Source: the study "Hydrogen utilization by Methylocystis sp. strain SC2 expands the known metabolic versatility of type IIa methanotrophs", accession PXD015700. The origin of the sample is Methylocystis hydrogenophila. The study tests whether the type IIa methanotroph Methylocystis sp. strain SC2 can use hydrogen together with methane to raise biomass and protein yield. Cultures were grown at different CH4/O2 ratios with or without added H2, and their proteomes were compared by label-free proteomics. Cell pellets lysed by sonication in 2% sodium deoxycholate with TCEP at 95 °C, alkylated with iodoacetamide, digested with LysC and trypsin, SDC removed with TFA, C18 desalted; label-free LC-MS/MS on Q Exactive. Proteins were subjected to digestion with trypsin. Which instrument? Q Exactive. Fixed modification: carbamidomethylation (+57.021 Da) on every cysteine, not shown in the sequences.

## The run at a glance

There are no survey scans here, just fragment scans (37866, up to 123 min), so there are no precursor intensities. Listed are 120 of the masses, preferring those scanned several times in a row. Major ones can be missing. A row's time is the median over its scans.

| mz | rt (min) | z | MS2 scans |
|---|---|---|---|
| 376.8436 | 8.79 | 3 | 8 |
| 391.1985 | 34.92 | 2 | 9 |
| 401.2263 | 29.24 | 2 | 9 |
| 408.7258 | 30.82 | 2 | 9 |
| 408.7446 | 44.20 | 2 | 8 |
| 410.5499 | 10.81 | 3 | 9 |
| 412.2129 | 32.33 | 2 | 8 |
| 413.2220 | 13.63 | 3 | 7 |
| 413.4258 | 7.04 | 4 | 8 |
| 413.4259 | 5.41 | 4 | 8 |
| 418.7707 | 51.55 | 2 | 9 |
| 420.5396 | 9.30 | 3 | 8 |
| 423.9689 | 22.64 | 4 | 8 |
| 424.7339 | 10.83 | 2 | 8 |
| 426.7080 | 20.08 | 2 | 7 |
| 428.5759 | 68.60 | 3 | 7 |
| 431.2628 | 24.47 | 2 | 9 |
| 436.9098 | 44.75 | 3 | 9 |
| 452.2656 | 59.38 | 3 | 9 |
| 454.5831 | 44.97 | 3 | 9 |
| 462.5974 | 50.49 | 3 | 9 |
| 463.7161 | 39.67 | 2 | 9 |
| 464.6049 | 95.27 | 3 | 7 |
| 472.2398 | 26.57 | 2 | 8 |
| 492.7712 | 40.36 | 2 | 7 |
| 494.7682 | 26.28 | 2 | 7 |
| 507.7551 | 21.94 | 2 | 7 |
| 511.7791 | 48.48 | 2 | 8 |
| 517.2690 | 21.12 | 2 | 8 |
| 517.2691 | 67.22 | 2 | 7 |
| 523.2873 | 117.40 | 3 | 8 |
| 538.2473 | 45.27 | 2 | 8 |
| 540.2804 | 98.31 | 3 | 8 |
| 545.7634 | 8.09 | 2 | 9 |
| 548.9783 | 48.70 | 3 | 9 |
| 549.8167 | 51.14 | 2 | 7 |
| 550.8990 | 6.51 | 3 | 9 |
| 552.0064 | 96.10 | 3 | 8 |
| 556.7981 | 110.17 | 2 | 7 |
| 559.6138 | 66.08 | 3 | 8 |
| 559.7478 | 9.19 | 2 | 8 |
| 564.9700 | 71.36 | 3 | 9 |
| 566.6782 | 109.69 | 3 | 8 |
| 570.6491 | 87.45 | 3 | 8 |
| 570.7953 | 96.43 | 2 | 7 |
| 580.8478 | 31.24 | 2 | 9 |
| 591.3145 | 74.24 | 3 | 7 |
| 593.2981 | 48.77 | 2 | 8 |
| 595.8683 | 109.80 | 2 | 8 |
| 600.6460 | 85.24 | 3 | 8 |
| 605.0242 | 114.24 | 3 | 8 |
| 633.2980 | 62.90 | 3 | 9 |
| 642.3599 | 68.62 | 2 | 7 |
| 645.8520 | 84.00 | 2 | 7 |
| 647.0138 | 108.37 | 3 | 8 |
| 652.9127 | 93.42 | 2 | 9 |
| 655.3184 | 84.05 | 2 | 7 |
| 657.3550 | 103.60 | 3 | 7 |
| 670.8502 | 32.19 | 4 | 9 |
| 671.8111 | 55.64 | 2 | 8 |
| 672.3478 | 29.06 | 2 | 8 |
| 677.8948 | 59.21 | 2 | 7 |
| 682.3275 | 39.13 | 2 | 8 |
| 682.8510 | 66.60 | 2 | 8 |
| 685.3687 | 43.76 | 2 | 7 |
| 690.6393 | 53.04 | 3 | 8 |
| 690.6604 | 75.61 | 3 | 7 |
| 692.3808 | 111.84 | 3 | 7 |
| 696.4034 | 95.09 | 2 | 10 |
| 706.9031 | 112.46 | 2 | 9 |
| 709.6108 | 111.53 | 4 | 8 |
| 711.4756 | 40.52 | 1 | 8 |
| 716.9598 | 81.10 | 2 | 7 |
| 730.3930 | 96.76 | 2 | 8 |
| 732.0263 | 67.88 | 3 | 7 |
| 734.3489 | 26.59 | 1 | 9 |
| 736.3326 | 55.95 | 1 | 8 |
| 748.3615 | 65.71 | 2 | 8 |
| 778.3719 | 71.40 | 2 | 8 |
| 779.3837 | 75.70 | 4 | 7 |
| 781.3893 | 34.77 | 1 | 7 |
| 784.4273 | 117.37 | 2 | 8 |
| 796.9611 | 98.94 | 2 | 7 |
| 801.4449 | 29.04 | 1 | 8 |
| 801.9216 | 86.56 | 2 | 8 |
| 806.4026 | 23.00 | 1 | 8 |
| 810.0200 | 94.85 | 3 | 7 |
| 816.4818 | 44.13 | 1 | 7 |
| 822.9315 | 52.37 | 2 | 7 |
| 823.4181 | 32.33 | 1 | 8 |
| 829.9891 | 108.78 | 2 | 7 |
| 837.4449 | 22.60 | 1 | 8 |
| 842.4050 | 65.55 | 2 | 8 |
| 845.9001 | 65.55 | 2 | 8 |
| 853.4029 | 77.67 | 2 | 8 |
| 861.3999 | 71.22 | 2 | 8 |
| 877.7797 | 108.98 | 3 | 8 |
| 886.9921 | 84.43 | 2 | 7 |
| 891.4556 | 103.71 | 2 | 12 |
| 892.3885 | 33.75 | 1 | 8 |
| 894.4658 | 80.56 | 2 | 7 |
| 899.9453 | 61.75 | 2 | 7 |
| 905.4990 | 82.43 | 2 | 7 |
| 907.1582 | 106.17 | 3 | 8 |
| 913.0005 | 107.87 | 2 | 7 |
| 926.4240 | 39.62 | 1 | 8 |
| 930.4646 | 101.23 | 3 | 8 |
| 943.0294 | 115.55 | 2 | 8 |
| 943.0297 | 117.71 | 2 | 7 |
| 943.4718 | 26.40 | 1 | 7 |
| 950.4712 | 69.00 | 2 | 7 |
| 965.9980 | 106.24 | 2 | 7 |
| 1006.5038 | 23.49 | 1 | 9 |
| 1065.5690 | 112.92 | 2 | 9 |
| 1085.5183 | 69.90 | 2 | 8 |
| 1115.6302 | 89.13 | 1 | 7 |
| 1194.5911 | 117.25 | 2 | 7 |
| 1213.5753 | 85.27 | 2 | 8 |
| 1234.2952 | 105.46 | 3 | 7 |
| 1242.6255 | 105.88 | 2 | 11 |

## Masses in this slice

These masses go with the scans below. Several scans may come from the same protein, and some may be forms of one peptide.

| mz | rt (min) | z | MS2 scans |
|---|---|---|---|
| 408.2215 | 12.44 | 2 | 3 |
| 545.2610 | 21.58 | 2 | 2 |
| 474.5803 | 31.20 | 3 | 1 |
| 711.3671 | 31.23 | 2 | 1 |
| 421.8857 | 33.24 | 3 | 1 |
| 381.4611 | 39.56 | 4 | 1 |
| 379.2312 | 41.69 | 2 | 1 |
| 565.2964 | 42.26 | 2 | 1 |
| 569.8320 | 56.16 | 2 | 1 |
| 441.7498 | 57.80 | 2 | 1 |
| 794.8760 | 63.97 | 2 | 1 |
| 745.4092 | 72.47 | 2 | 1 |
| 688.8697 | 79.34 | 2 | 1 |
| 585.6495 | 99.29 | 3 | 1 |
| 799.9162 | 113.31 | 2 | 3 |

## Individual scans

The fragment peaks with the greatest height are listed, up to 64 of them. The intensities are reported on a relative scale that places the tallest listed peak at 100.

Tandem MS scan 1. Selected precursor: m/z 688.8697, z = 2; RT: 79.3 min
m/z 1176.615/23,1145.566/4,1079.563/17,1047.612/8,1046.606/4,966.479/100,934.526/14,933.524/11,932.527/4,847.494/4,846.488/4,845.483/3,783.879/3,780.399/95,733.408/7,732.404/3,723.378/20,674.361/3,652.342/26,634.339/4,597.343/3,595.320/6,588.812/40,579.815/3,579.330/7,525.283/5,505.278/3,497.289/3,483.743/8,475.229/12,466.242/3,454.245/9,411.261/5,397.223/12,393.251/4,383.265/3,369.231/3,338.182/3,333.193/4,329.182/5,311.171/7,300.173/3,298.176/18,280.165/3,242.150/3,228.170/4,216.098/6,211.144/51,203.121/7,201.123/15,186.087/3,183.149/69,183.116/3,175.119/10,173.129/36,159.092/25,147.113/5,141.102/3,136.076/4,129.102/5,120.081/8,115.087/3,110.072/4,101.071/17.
Proposed peptides:
#1 SLPLWGAGGTVYR (high)
Fragment matches: 136.076 immonium Y, 159.092 immonium W, 173.129 a2, 175.119 y1, 183.116 b2-H2O, 183.149 LP-CO internal, 186.087 GAG internal, 201.123 b2, 211.144 LP internal, 216.098 GGT internal, 280.165 b3-H2O, 298.176 b3, 300.173 LW internal, 338.182 y2, 383.265 a4, 393.251 b4-H2O, 397.223 PLW internal, 411.261 b4, 454.245 PLWG internal, 475.229 y9-NH3 2+, 483.743 y9 2+, 525.283 PLWGA internal, 579.330 b5-H2O, 588.812 y11 2+, 595.320 y5, 597.343 b5, 652.342 y6, 723.378 y7, 780.399 y8, 966.479 y9, 1079.563 y10, 1176.615 y11

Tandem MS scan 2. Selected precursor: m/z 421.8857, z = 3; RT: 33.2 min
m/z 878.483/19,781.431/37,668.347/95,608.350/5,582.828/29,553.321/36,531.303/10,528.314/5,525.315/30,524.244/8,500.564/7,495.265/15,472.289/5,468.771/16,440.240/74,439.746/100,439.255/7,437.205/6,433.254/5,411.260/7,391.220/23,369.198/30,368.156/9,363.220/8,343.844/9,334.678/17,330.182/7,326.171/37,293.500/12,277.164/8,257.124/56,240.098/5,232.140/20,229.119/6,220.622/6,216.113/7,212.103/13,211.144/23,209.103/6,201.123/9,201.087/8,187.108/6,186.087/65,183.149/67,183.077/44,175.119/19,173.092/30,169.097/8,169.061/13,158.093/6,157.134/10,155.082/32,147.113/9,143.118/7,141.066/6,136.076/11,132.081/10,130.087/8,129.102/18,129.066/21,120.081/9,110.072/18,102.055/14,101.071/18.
Proposed peptides:
#1 EAGQPLDIAHGR (high)
Fragment matches: 101.071 immonium Q, 102.055 a1, 110.072 immonium H, 129.066 AG internal, 158.093 y1-NH3, 173.092 a2, 175.119 y1, 183.077 b2-H2O, 183.149 PL-CO internal, 186.087 GQ internal, 201.087 b2, 201.123 LD-CO internal, 209.103 AH internal, 211.144 PL internal, 220.622 y4 2+, 229.119 LD internal, 232.140 y2, 240.098 b3-H2O, 257.124 AGQ internal, 277.164 y5 2+, 326.171 PLD internal, 334.678 y6 2+, 368.156 b4-H2O, 369.198 y3, 391.220 y7 2+, 439.255 PLDI internal, 439.746 y8 2+, 440.240 y4, 495.265 y9-NH3 2+, 553.321 y5, 668.347 y6, 781.431 y7, 878.483 y8

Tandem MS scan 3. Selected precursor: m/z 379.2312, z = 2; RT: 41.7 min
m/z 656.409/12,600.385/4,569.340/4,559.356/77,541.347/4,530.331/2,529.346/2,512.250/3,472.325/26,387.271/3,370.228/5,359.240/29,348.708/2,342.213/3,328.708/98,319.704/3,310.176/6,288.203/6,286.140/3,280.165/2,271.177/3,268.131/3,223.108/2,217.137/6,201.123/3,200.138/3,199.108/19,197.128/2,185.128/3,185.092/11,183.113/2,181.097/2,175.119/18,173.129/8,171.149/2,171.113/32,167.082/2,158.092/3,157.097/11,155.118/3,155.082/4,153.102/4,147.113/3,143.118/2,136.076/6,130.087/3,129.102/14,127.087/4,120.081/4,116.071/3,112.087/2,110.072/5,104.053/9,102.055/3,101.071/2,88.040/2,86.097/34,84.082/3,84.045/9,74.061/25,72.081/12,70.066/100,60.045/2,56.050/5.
Proposed peptides:
#1 TPSLALR (high)
Fragment matches: 60.045 immonium S, 70.066 immonium P, 74.061 a1, 86.097 immonium L/I, 112.087 immonium R-NH3, 157.097 PS-CO internal, 158.092 y1-NH3, 167.082 PS-H2O internal, 171.113 a2, 173.129 SL-CO internal, 175.119 y1, 181.097 b2-H2O, 183.113 SL-H2O internal, 185.092 PS internal, 185.128 LA internal, 199.108 b2, 201.123 SL internal, 268.131 b3-H2O, 271.177 y2-NH3, 286.140 b3, 288.203 y2, 319.704 y6-H2O 2+, 328.708 y6 2+, 342.213 y3-NH3, 359.240 y3, 370.228 parent-H2O 2+, 472.325 y4, 541.347 y5-H2O, 559.356 y5, 656.409 y6

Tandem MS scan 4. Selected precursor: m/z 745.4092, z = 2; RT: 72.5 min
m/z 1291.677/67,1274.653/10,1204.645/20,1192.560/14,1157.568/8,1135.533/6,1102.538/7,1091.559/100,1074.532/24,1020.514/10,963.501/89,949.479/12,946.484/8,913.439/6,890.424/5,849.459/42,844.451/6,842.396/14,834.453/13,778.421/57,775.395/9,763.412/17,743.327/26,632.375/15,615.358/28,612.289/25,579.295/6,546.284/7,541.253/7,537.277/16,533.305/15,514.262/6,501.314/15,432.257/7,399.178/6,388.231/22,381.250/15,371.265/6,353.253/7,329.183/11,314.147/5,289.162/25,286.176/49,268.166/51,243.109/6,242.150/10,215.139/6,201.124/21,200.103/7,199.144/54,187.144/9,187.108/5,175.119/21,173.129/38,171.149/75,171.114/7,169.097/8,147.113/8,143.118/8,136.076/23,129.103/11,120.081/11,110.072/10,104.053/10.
Proposed peptides:
#1 VVSIQNAYNLVNR (high)
Fragment matches: 136.076 immonium Y, 169.097 VS-H2O internal, 171.149 a2, 173.129 SI-CO internal, 175.119 y1, 187.108 VS internal, 199.144 b2, 201.124 SI internal, 242.150 IQ internal, 243.109 QN internal, 268.166 b3-H2O, 286.176 b3, 289.162 y2, 314.147 QNA internal, 329.183 SIQ internal, 381.250 b4-H2O, 388.231 y3, 501.314 y4, 546.284 y9 2+, 615.358 y5, 778.421 y6, 849.459 y7, 963.501 y8, 1074.532 y9-NH3, 1091.559 y9, 1204.645 y10, 1274.653 y11-NH3, 1291.677 y11

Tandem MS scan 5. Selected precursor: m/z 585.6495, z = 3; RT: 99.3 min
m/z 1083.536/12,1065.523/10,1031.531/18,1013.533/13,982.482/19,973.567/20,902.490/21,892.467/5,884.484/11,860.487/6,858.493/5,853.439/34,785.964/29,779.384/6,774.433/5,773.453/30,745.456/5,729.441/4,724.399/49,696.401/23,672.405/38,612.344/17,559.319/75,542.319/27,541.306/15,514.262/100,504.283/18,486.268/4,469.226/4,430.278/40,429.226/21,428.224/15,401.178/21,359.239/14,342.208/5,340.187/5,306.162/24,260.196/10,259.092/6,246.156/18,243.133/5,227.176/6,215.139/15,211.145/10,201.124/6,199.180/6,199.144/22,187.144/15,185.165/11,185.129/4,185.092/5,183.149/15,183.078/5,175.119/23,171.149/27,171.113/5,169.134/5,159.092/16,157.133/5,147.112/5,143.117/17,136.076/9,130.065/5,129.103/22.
Proposed peptides:
#1 RDEIPIEETLEALAR (high)
Fragment matches: 157.133 AL-CO internal, 175.119 y1, 183.149 IP-CO internal, 185.129 AL internal, 187.144 TL-CO internal, 211.145 IP internal, 215.139 TL internal, 243.133 EI internal, 246.156 y2, 259.092 EE internal, 306.162 b5 2+, 340.187 EIP internal, 342.208 y3-NH3, 359.239 y3, 401.178 b3, 430.278 y4, 469.226 PIEE internal, 486.268 a4, 514.262 b4, 541.306 y5-H2O, 559.319 y5, 612.344 y11-H2O 2+, 672.405 y6, 696.401 a6, 724.399 b6, 773.453 y7, 853.439 b7, 884.484 y8-H2O, 902.490 y8, 982.482 b8, 1013.533 y9-H2O, 1031.531 y9, 1065.523 b9-H2O, 1083.536 b9

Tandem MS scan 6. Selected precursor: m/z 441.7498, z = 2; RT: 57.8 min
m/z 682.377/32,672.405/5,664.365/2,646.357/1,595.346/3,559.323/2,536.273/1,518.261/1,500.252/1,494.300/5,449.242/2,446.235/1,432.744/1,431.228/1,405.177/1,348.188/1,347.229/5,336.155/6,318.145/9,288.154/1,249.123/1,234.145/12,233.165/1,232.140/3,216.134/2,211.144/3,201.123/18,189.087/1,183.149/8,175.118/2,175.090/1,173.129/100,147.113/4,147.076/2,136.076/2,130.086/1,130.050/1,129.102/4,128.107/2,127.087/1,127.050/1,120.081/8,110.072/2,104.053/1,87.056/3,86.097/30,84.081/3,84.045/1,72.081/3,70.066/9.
Proposed peptides:
#1 SLSTFLSK (high)
Fragment matches: 84.081 immonium K-NH3, 86.097 immonium L/I, 120.081 immonium F, 129.102 y1-H2O, 130.086 y1-NH3, 147.113 y1, 173.129 a2, 189.087 ST internal, 201.123 b2, 216.134 y2-H2O, 234.145 y2, 249.123 TF internal, 288.154 b3, 318.145 STF-H2O internal, 336.155 STF internal, 347.229 y3, 432.744 parent-H2O 2+, 449.242 LSTF internal, 494.300 y4, 518.261 b5-H2O, 536.273 b5, 595.346 y5, 664.365 y6-H2O, 682.377 y6

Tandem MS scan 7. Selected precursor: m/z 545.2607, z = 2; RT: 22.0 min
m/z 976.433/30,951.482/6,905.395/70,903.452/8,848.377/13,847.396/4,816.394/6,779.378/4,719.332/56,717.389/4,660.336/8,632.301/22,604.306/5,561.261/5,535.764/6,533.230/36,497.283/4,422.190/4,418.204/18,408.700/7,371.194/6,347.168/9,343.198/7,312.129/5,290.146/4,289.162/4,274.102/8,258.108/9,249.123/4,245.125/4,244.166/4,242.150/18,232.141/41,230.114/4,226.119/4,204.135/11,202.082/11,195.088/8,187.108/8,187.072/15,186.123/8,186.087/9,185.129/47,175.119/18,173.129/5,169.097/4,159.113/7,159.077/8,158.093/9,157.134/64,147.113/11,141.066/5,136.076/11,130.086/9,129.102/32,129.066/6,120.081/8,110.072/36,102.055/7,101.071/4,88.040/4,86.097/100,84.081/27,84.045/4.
Proposed peptides:
#1 LAGESVDADGR (high)
Fragment matches: 84.045 immonium E-H2O, 86.097 immonium L/I, 88.040 immonium D, 101.071 AG-CO internal, 102.055 immonium E, 129.066 AG internal, 157.134 a2, 158.093 y1-NH3, 159.077 GE-CO internal, 159.113 SV-CO internal, 169.097 SV-H2O internal, 175.119 y1, 185.129 b2, 187.072 GE internal, 187.108 SV internal, 232.141 y2, 242.150 b3, 258.108 AGE internal, 274.102 GES internal, 343.198 a4, 347.168 y3, 371.194 b4, 418.204 y4, 533.230 y5, 632.301 y6, 719.332 y7, 848.377 y8, 905.395 y9, 976.433 y10

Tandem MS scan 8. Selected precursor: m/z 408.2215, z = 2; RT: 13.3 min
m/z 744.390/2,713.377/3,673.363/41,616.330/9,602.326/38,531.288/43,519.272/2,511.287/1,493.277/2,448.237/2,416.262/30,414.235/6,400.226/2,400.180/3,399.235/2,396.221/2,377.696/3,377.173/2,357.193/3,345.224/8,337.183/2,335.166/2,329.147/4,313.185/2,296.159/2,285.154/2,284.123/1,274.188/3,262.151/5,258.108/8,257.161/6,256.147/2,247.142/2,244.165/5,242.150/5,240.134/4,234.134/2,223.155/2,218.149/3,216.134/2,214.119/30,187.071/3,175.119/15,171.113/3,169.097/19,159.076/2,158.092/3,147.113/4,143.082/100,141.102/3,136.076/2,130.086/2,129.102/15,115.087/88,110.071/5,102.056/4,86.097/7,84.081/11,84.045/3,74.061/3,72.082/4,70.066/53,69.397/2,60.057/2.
Proposed peptides:
#1 AAAAPASTR (medium)
Fragment matches: 70.066 immonium P, 74.061 immonium T, 115.087 a2, 141.102 AP-CO internal, 143.082 b2, 158.092 y1-NH3, 159.076 AS internal, 169.097 AP internal, 175.119 y1, 214.119 b3, 240.134 AAP internal, 257.161 a4, 285.154 b4, 337.183 y7 2+, 531.288 y5, 602.326 y6, 673.363 y7

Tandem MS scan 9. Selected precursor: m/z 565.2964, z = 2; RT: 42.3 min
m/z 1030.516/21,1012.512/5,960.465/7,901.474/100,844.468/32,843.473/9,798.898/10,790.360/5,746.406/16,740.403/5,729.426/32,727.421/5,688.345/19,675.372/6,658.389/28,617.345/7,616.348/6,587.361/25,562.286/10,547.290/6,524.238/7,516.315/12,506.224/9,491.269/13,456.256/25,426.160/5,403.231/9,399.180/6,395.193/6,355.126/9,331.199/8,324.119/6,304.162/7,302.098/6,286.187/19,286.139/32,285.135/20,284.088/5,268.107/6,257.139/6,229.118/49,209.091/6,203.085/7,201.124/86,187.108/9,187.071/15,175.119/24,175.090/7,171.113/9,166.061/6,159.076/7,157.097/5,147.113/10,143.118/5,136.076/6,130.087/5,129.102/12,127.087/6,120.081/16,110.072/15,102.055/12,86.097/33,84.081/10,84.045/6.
Proposed peptides:
#1 VEGDAAALVER (high)
Fragment matches: 84.045 immonium E-H2O, 86.097 immonium L/I, 102.055 immonium E, 159.076 EG-CO internal, 175.119 y1, 187.071 EG internal, 201.124 a2, 229.118 b2, 284.088 EGD-H2O internal, 286.139 b3, 302.098 EGD internal, 304.162 y2, 403.231 y3, 516.315 y4, 658.389 y6, 729.426 y7, 901.474 y9, 1012.512 y10-H2O, 1030.516 y10

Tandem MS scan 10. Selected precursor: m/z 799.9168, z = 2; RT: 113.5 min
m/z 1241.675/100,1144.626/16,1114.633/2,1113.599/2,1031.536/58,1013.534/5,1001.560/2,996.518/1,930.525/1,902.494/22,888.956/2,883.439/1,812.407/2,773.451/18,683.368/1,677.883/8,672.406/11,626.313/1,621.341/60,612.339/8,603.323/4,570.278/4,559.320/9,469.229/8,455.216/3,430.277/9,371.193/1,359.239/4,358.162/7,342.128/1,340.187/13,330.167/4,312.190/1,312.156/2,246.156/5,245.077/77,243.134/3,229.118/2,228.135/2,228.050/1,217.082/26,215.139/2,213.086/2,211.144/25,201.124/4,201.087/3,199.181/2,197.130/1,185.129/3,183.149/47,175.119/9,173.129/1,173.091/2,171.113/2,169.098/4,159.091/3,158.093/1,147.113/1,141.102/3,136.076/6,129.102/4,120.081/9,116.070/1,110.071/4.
Compared with scan 5, this peptide measures about 156.11 Da lighter. The peaks in common include scan 5's y2, y3, y4, y5, y6, y7, y8 and y9. Shifted by that mass: that scan's b3 to 245.077 (b2 here), b4 to 358.162 (b3 here).
Proposed peptides:
#1 DEIPIEETLEALAR (high)
Fragment matches: 158.093 y1-NH3, 173.091 EA-CO internal, 175.119 y1, 183.149 IP-CO internal, 185.129 AL internal, 197.130 TL-H2O internal, 201.087 EA internal, 211.144 IP internal, 215.139 TL internal, 217.082 a2, 243.134 EI internal, 245.077 b2, 246.156 y2, 330.167 a3, 340.187 EIP internal, 358.162 b3, 359.239 y3, 430.277 y4, 455.216 b4, 469.229 PIEE internal, 559.320 y5, 570.278 PIEET internal, 612.339 y11-H2O 2+, 621.341 y11 2+, 672.406 y6, 677.883 y12 2+, 773.451 y7, 902.494 y8, 1013.534 y9-H2O, 1031.536 y9, 1144.626 y10, 1241.675 y11

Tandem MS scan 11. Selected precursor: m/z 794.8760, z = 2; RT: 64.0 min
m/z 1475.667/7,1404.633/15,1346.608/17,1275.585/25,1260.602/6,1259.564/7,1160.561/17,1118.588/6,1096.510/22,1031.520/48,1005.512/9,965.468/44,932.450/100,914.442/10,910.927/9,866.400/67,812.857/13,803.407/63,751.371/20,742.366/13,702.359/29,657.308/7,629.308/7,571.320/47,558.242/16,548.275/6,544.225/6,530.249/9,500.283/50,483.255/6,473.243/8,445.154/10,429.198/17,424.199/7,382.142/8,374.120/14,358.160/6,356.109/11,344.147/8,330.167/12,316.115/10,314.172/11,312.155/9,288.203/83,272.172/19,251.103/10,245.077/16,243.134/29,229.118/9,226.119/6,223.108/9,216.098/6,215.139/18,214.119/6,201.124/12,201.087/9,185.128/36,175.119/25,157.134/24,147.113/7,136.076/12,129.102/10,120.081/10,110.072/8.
Proposed peptides:
#1 LAEDEVETMAPDIR (high)
Fragment matches: 157.134 a2, 175.119 y1, 185.128 b2, 201.087 AE internal, 201.124 EV-CO internal, 229.118 EV internal, 245.077 ED internal, 288.203 y2, 312.155 VET-H2O internal, 314.172 b3, 316.115 AED internal, 330.167 VET internal, 344.147 DEV internal, 356.109 EDE-H2O internal, 358.160 EVE internal, 374.120 EDE internal, 429.198 b4, 445.154 AEDE internal, 483.255 y4-NH3, 500.283 y4, 530.249 a5, 558.242 b5, 571.320 y5, 657.308 b6, 702.359 y6, 803.407 y7, 914.442 y8-H2O, 932.450 y8, 1031.520 y9, 1160.561 y10, 1275.585 y11, 1404.633 y12, 1475.667 y13

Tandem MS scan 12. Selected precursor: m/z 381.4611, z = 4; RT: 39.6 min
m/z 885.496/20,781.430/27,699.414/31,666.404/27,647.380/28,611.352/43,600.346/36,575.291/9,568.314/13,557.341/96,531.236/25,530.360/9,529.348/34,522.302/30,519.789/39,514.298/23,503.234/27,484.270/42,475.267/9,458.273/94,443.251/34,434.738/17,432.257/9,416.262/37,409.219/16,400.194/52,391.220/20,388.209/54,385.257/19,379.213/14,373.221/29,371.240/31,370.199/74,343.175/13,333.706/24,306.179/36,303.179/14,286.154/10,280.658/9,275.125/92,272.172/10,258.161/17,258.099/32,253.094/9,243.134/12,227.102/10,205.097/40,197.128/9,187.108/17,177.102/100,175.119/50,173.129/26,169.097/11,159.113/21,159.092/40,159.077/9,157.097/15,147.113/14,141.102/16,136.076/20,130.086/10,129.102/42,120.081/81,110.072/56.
Proposed peptides:
#1 HHIPASVDHLIQR (high)
Fragment matches: 110.072 immonium H, 175.119 y1, 243.134 b4 2+, 275.125 b2, 286.154 y2-NH3, 303.179 y2, 333.706 y5 2+, 370.199 b3-H2O, 379.213 y10 3+, 388.209 b3, 391.220 y6 2+, 416.262 y3, 475.267 y8-H2O 2+, 484.270 y8 2+, 519.789 y9 2+, 529.348 y4, 568.314 y10 2+, 666.404 y5, 781.430 y6

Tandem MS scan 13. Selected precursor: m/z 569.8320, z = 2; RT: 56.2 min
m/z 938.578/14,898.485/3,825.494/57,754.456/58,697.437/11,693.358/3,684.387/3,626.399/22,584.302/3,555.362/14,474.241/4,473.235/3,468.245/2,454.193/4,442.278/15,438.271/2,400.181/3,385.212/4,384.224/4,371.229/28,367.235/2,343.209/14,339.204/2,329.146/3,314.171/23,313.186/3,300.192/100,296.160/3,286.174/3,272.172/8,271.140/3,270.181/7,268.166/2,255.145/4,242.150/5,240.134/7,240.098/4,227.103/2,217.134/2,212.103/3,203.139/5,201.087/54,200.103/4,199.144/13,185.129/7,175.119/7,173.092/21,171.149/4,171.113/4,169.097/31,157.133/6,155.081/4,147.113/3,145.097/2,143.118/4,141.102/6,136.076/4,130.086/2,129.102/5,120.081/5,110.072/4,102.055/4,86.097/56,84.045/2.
Proposed peptides:
#1 AEIAGAALVAPR (high)
Fragment matches: 84.045 immonium E-H2O, 86.097 immonium L/I, 102.055 immonium E, 141.102 AP-CO internal, 143.118 VA-CO internal, 157.133 IA-CO internal, 169.097 AP internal, 171.113 VA internal, 173.092 a2, 175.119 y1, 185.129 IA internal, 200.103 AGA internal, 201.087 b2, 242.150 IAG internal, 255.145 y2-NH3, 268.166 VAP internal, 271.140 AGAA internal, 272.172 y2, 286.174 a3, 296.160 b3-H2O, 313.186 IAGA internal, 314.171 b3, 343.209 y3, 385.212 b4, 442.278 y4, 555.362 y5, 584.302 b7, 626.399 y6, 697.437 y7, 754.456 y8, 825.494 y9, 938.578 y10

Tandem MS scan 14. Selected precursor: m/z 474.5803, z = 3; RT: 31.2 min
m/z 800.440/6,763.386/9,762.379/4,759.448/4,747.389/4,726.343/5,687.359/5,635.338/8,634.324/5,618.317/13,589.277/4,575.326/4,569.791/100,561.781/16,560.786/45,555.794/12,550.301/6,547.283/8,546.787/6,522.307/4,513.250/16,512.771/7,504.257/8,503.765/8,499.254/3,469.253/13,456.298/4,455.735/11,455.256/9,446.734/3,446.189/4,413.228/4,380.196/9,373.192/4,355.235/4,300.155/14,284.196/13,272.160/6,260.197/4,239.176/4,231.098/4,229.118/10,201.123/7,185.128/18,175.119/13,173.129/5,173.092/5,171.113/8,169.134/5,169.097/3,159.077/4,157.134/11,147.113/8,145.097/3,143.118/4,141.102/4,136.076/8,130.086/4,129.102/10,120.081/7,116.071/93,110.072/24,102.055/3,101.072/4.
Proposed peptides:
#1 IDAIHHLHSNPAP (high)
Fragment matches: 110.072 immonium H, 116.071 y1, 157.134 AI-CO internal, 169.097 y2-H2O, 185.128 AI internal, 201.123 a2, 229.118 b2, 272.160 a3, 300.155 b3, 380.196 y4-H2O, 469.253 b8 2+, 503.765 b9-H2O 2+, 512.771 b9 2+, 522.307 a5, 550.301 b5, 560.786 b10-H2O 2+, 569.791 b10 2+, 618.317 b11 2+, 687.359 b6, 800.440 b7

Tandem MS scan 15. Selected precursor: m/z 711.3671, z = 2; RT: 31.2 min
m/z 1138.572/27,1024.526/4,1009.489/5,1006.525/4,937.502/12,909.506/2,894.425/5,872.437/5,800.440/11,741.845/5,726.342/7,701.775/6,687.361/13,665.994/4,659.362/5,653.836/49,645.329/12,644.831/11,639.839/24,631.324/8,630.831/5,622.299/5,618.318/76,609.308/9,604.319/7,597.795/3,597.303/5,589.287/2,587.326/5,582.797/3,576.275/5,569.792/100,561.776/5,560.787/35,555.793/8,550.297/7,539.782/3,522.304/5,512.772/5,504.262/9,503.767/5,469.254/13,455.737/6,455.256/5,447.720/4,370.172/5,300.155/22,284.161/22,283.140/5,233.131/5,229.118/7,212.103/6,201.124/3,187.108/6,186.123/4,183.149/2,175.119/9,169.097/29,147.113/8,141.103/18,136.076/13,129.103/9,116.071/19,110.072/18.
Same neutral mass as scan 14, in a different charge state and at about the same time. Shared peaks include scan 14's b5, b6, b7, b8 2+, b9 2+, b10 2+, b11 2+ and y1.
Proposed peptides:
#1 IDAIHHLHSNPAP (high)
Fragment matches: 110.072 immonium H, 116.071 y1, 169.097 y2-H2O, 187.108 y2, 201.124 a2, 212.103 NP internal, 229.118 b2, 283.140 NPA internal, 284.161 y3, 300.155 b3, 370.172 SNPA internal, 469.254 b8 2+, 503.767 b9-H2O 2+, 512.772 b9 2+, 522.304 a5, 550.297 b5, 560.787 b10-H2O 2+, 569.792 b10 2+, 609.308 b11-H2O 2+, 618.318 b11 2+, 622.299 y6, 644.831 b12-H2O 2+, 645.329 b12-NH3 2+, 653.836 b12 2+, 659.362 a6, 687.361 b6, 800.440 b7, 872.437 y8, 909.506 a8, 937.502 b8, 1006.525 b9-H2O, 1009.489 y9, 1024.526 b9, 1138.572 b10

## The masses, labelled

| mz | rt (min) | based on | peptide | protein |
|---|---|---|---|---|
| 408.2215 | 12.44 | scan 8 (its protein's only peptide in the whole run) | AAAAPASTR (uncertain) | DUF2946 domain-containing protein (A0A9W6GVX7), if the peptide is right (rests on one peptide) |
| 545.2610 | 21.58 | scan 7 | LAGESVDADGR | gcvPA |
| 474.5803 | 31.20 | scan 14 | IDAIHHLHSNPAP | Aldo/keto reductase (A0ABX6EJX9) |
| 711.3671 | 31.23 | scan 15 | IDAIHHLHSNPAP | Aldo/keto reductase (A0ABX6EJX9) |
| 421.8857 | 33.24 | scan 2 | EAGQPLDIAHGR | ybgF |
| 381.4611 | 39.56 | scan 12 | HHIPASVDHLIQR | gcvPA |
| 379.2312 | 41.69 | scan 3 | TPSLALR | 3'(2'),5'-bisphosphate nucleotidase CysQ (A0ABX6EQK8) |
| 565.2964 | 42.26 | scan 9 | VEGDAAALVER | a variant or close relative of gcvPA |
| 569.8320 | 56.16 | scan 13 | AEIAGAALVAPR | 3'(2'),5'-bisphosphate nucleotidase CysQ (A0ABX6EQK8) |
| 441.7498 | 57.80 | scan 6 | SLSTFLSK | ybgF |
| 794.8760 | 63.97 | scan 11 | LAEDEVETMAPDIR | gcvPA |
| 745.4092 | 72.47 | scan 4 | VVSIQNAYNLVNR | a variant or close relative of Aldo/keto reductase (A0ABX6EJX9) |
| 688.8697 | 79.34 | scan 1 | SLPLWGAGGTVYR | Aldo/keto reductase (A0ABX6EJX9) |
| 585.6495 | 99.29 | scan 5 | RDEIPIEETLEALAR | Aldo/keto reductase (A0ABX6EJX9) |
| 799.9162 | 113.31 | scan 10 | DEIPIEETLEALAR | Aldo/keto reductase (A0ABX6EJX9) |

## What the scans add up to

- Scans 1, 4, 5, 10, 14 and 15: 5 peptides of Aldo/keto reductase (F7D13_14180, A0ABX6EJX9, Methylocystis rosea) or of its close relatives.
- Scans 2 and 6: 2 peptides of Cell division coordinator CpoB (ybgF, A0A3G8M3X0, Methylocystis rosea). These scans cover residues 173-184 and 226-233 of its 328 residues.
- Scans 3 and 13: 2 peptides of 3'(2'),5'-bisphosphate nucleotidase CysQ (F7D13_01960, A0ABX6EQK8, Methylocystis rosea). These scans cover residues 156-167 and 186-192 of its 272 residues.
- Scans 7, 9, 11 and 12: 4 peptides of Probable glycine dehydrogenase (decarboxylating) subunit 1 (gcvPA, A0A3G8M9N3, Methylocystis rosea) or of its close relatives.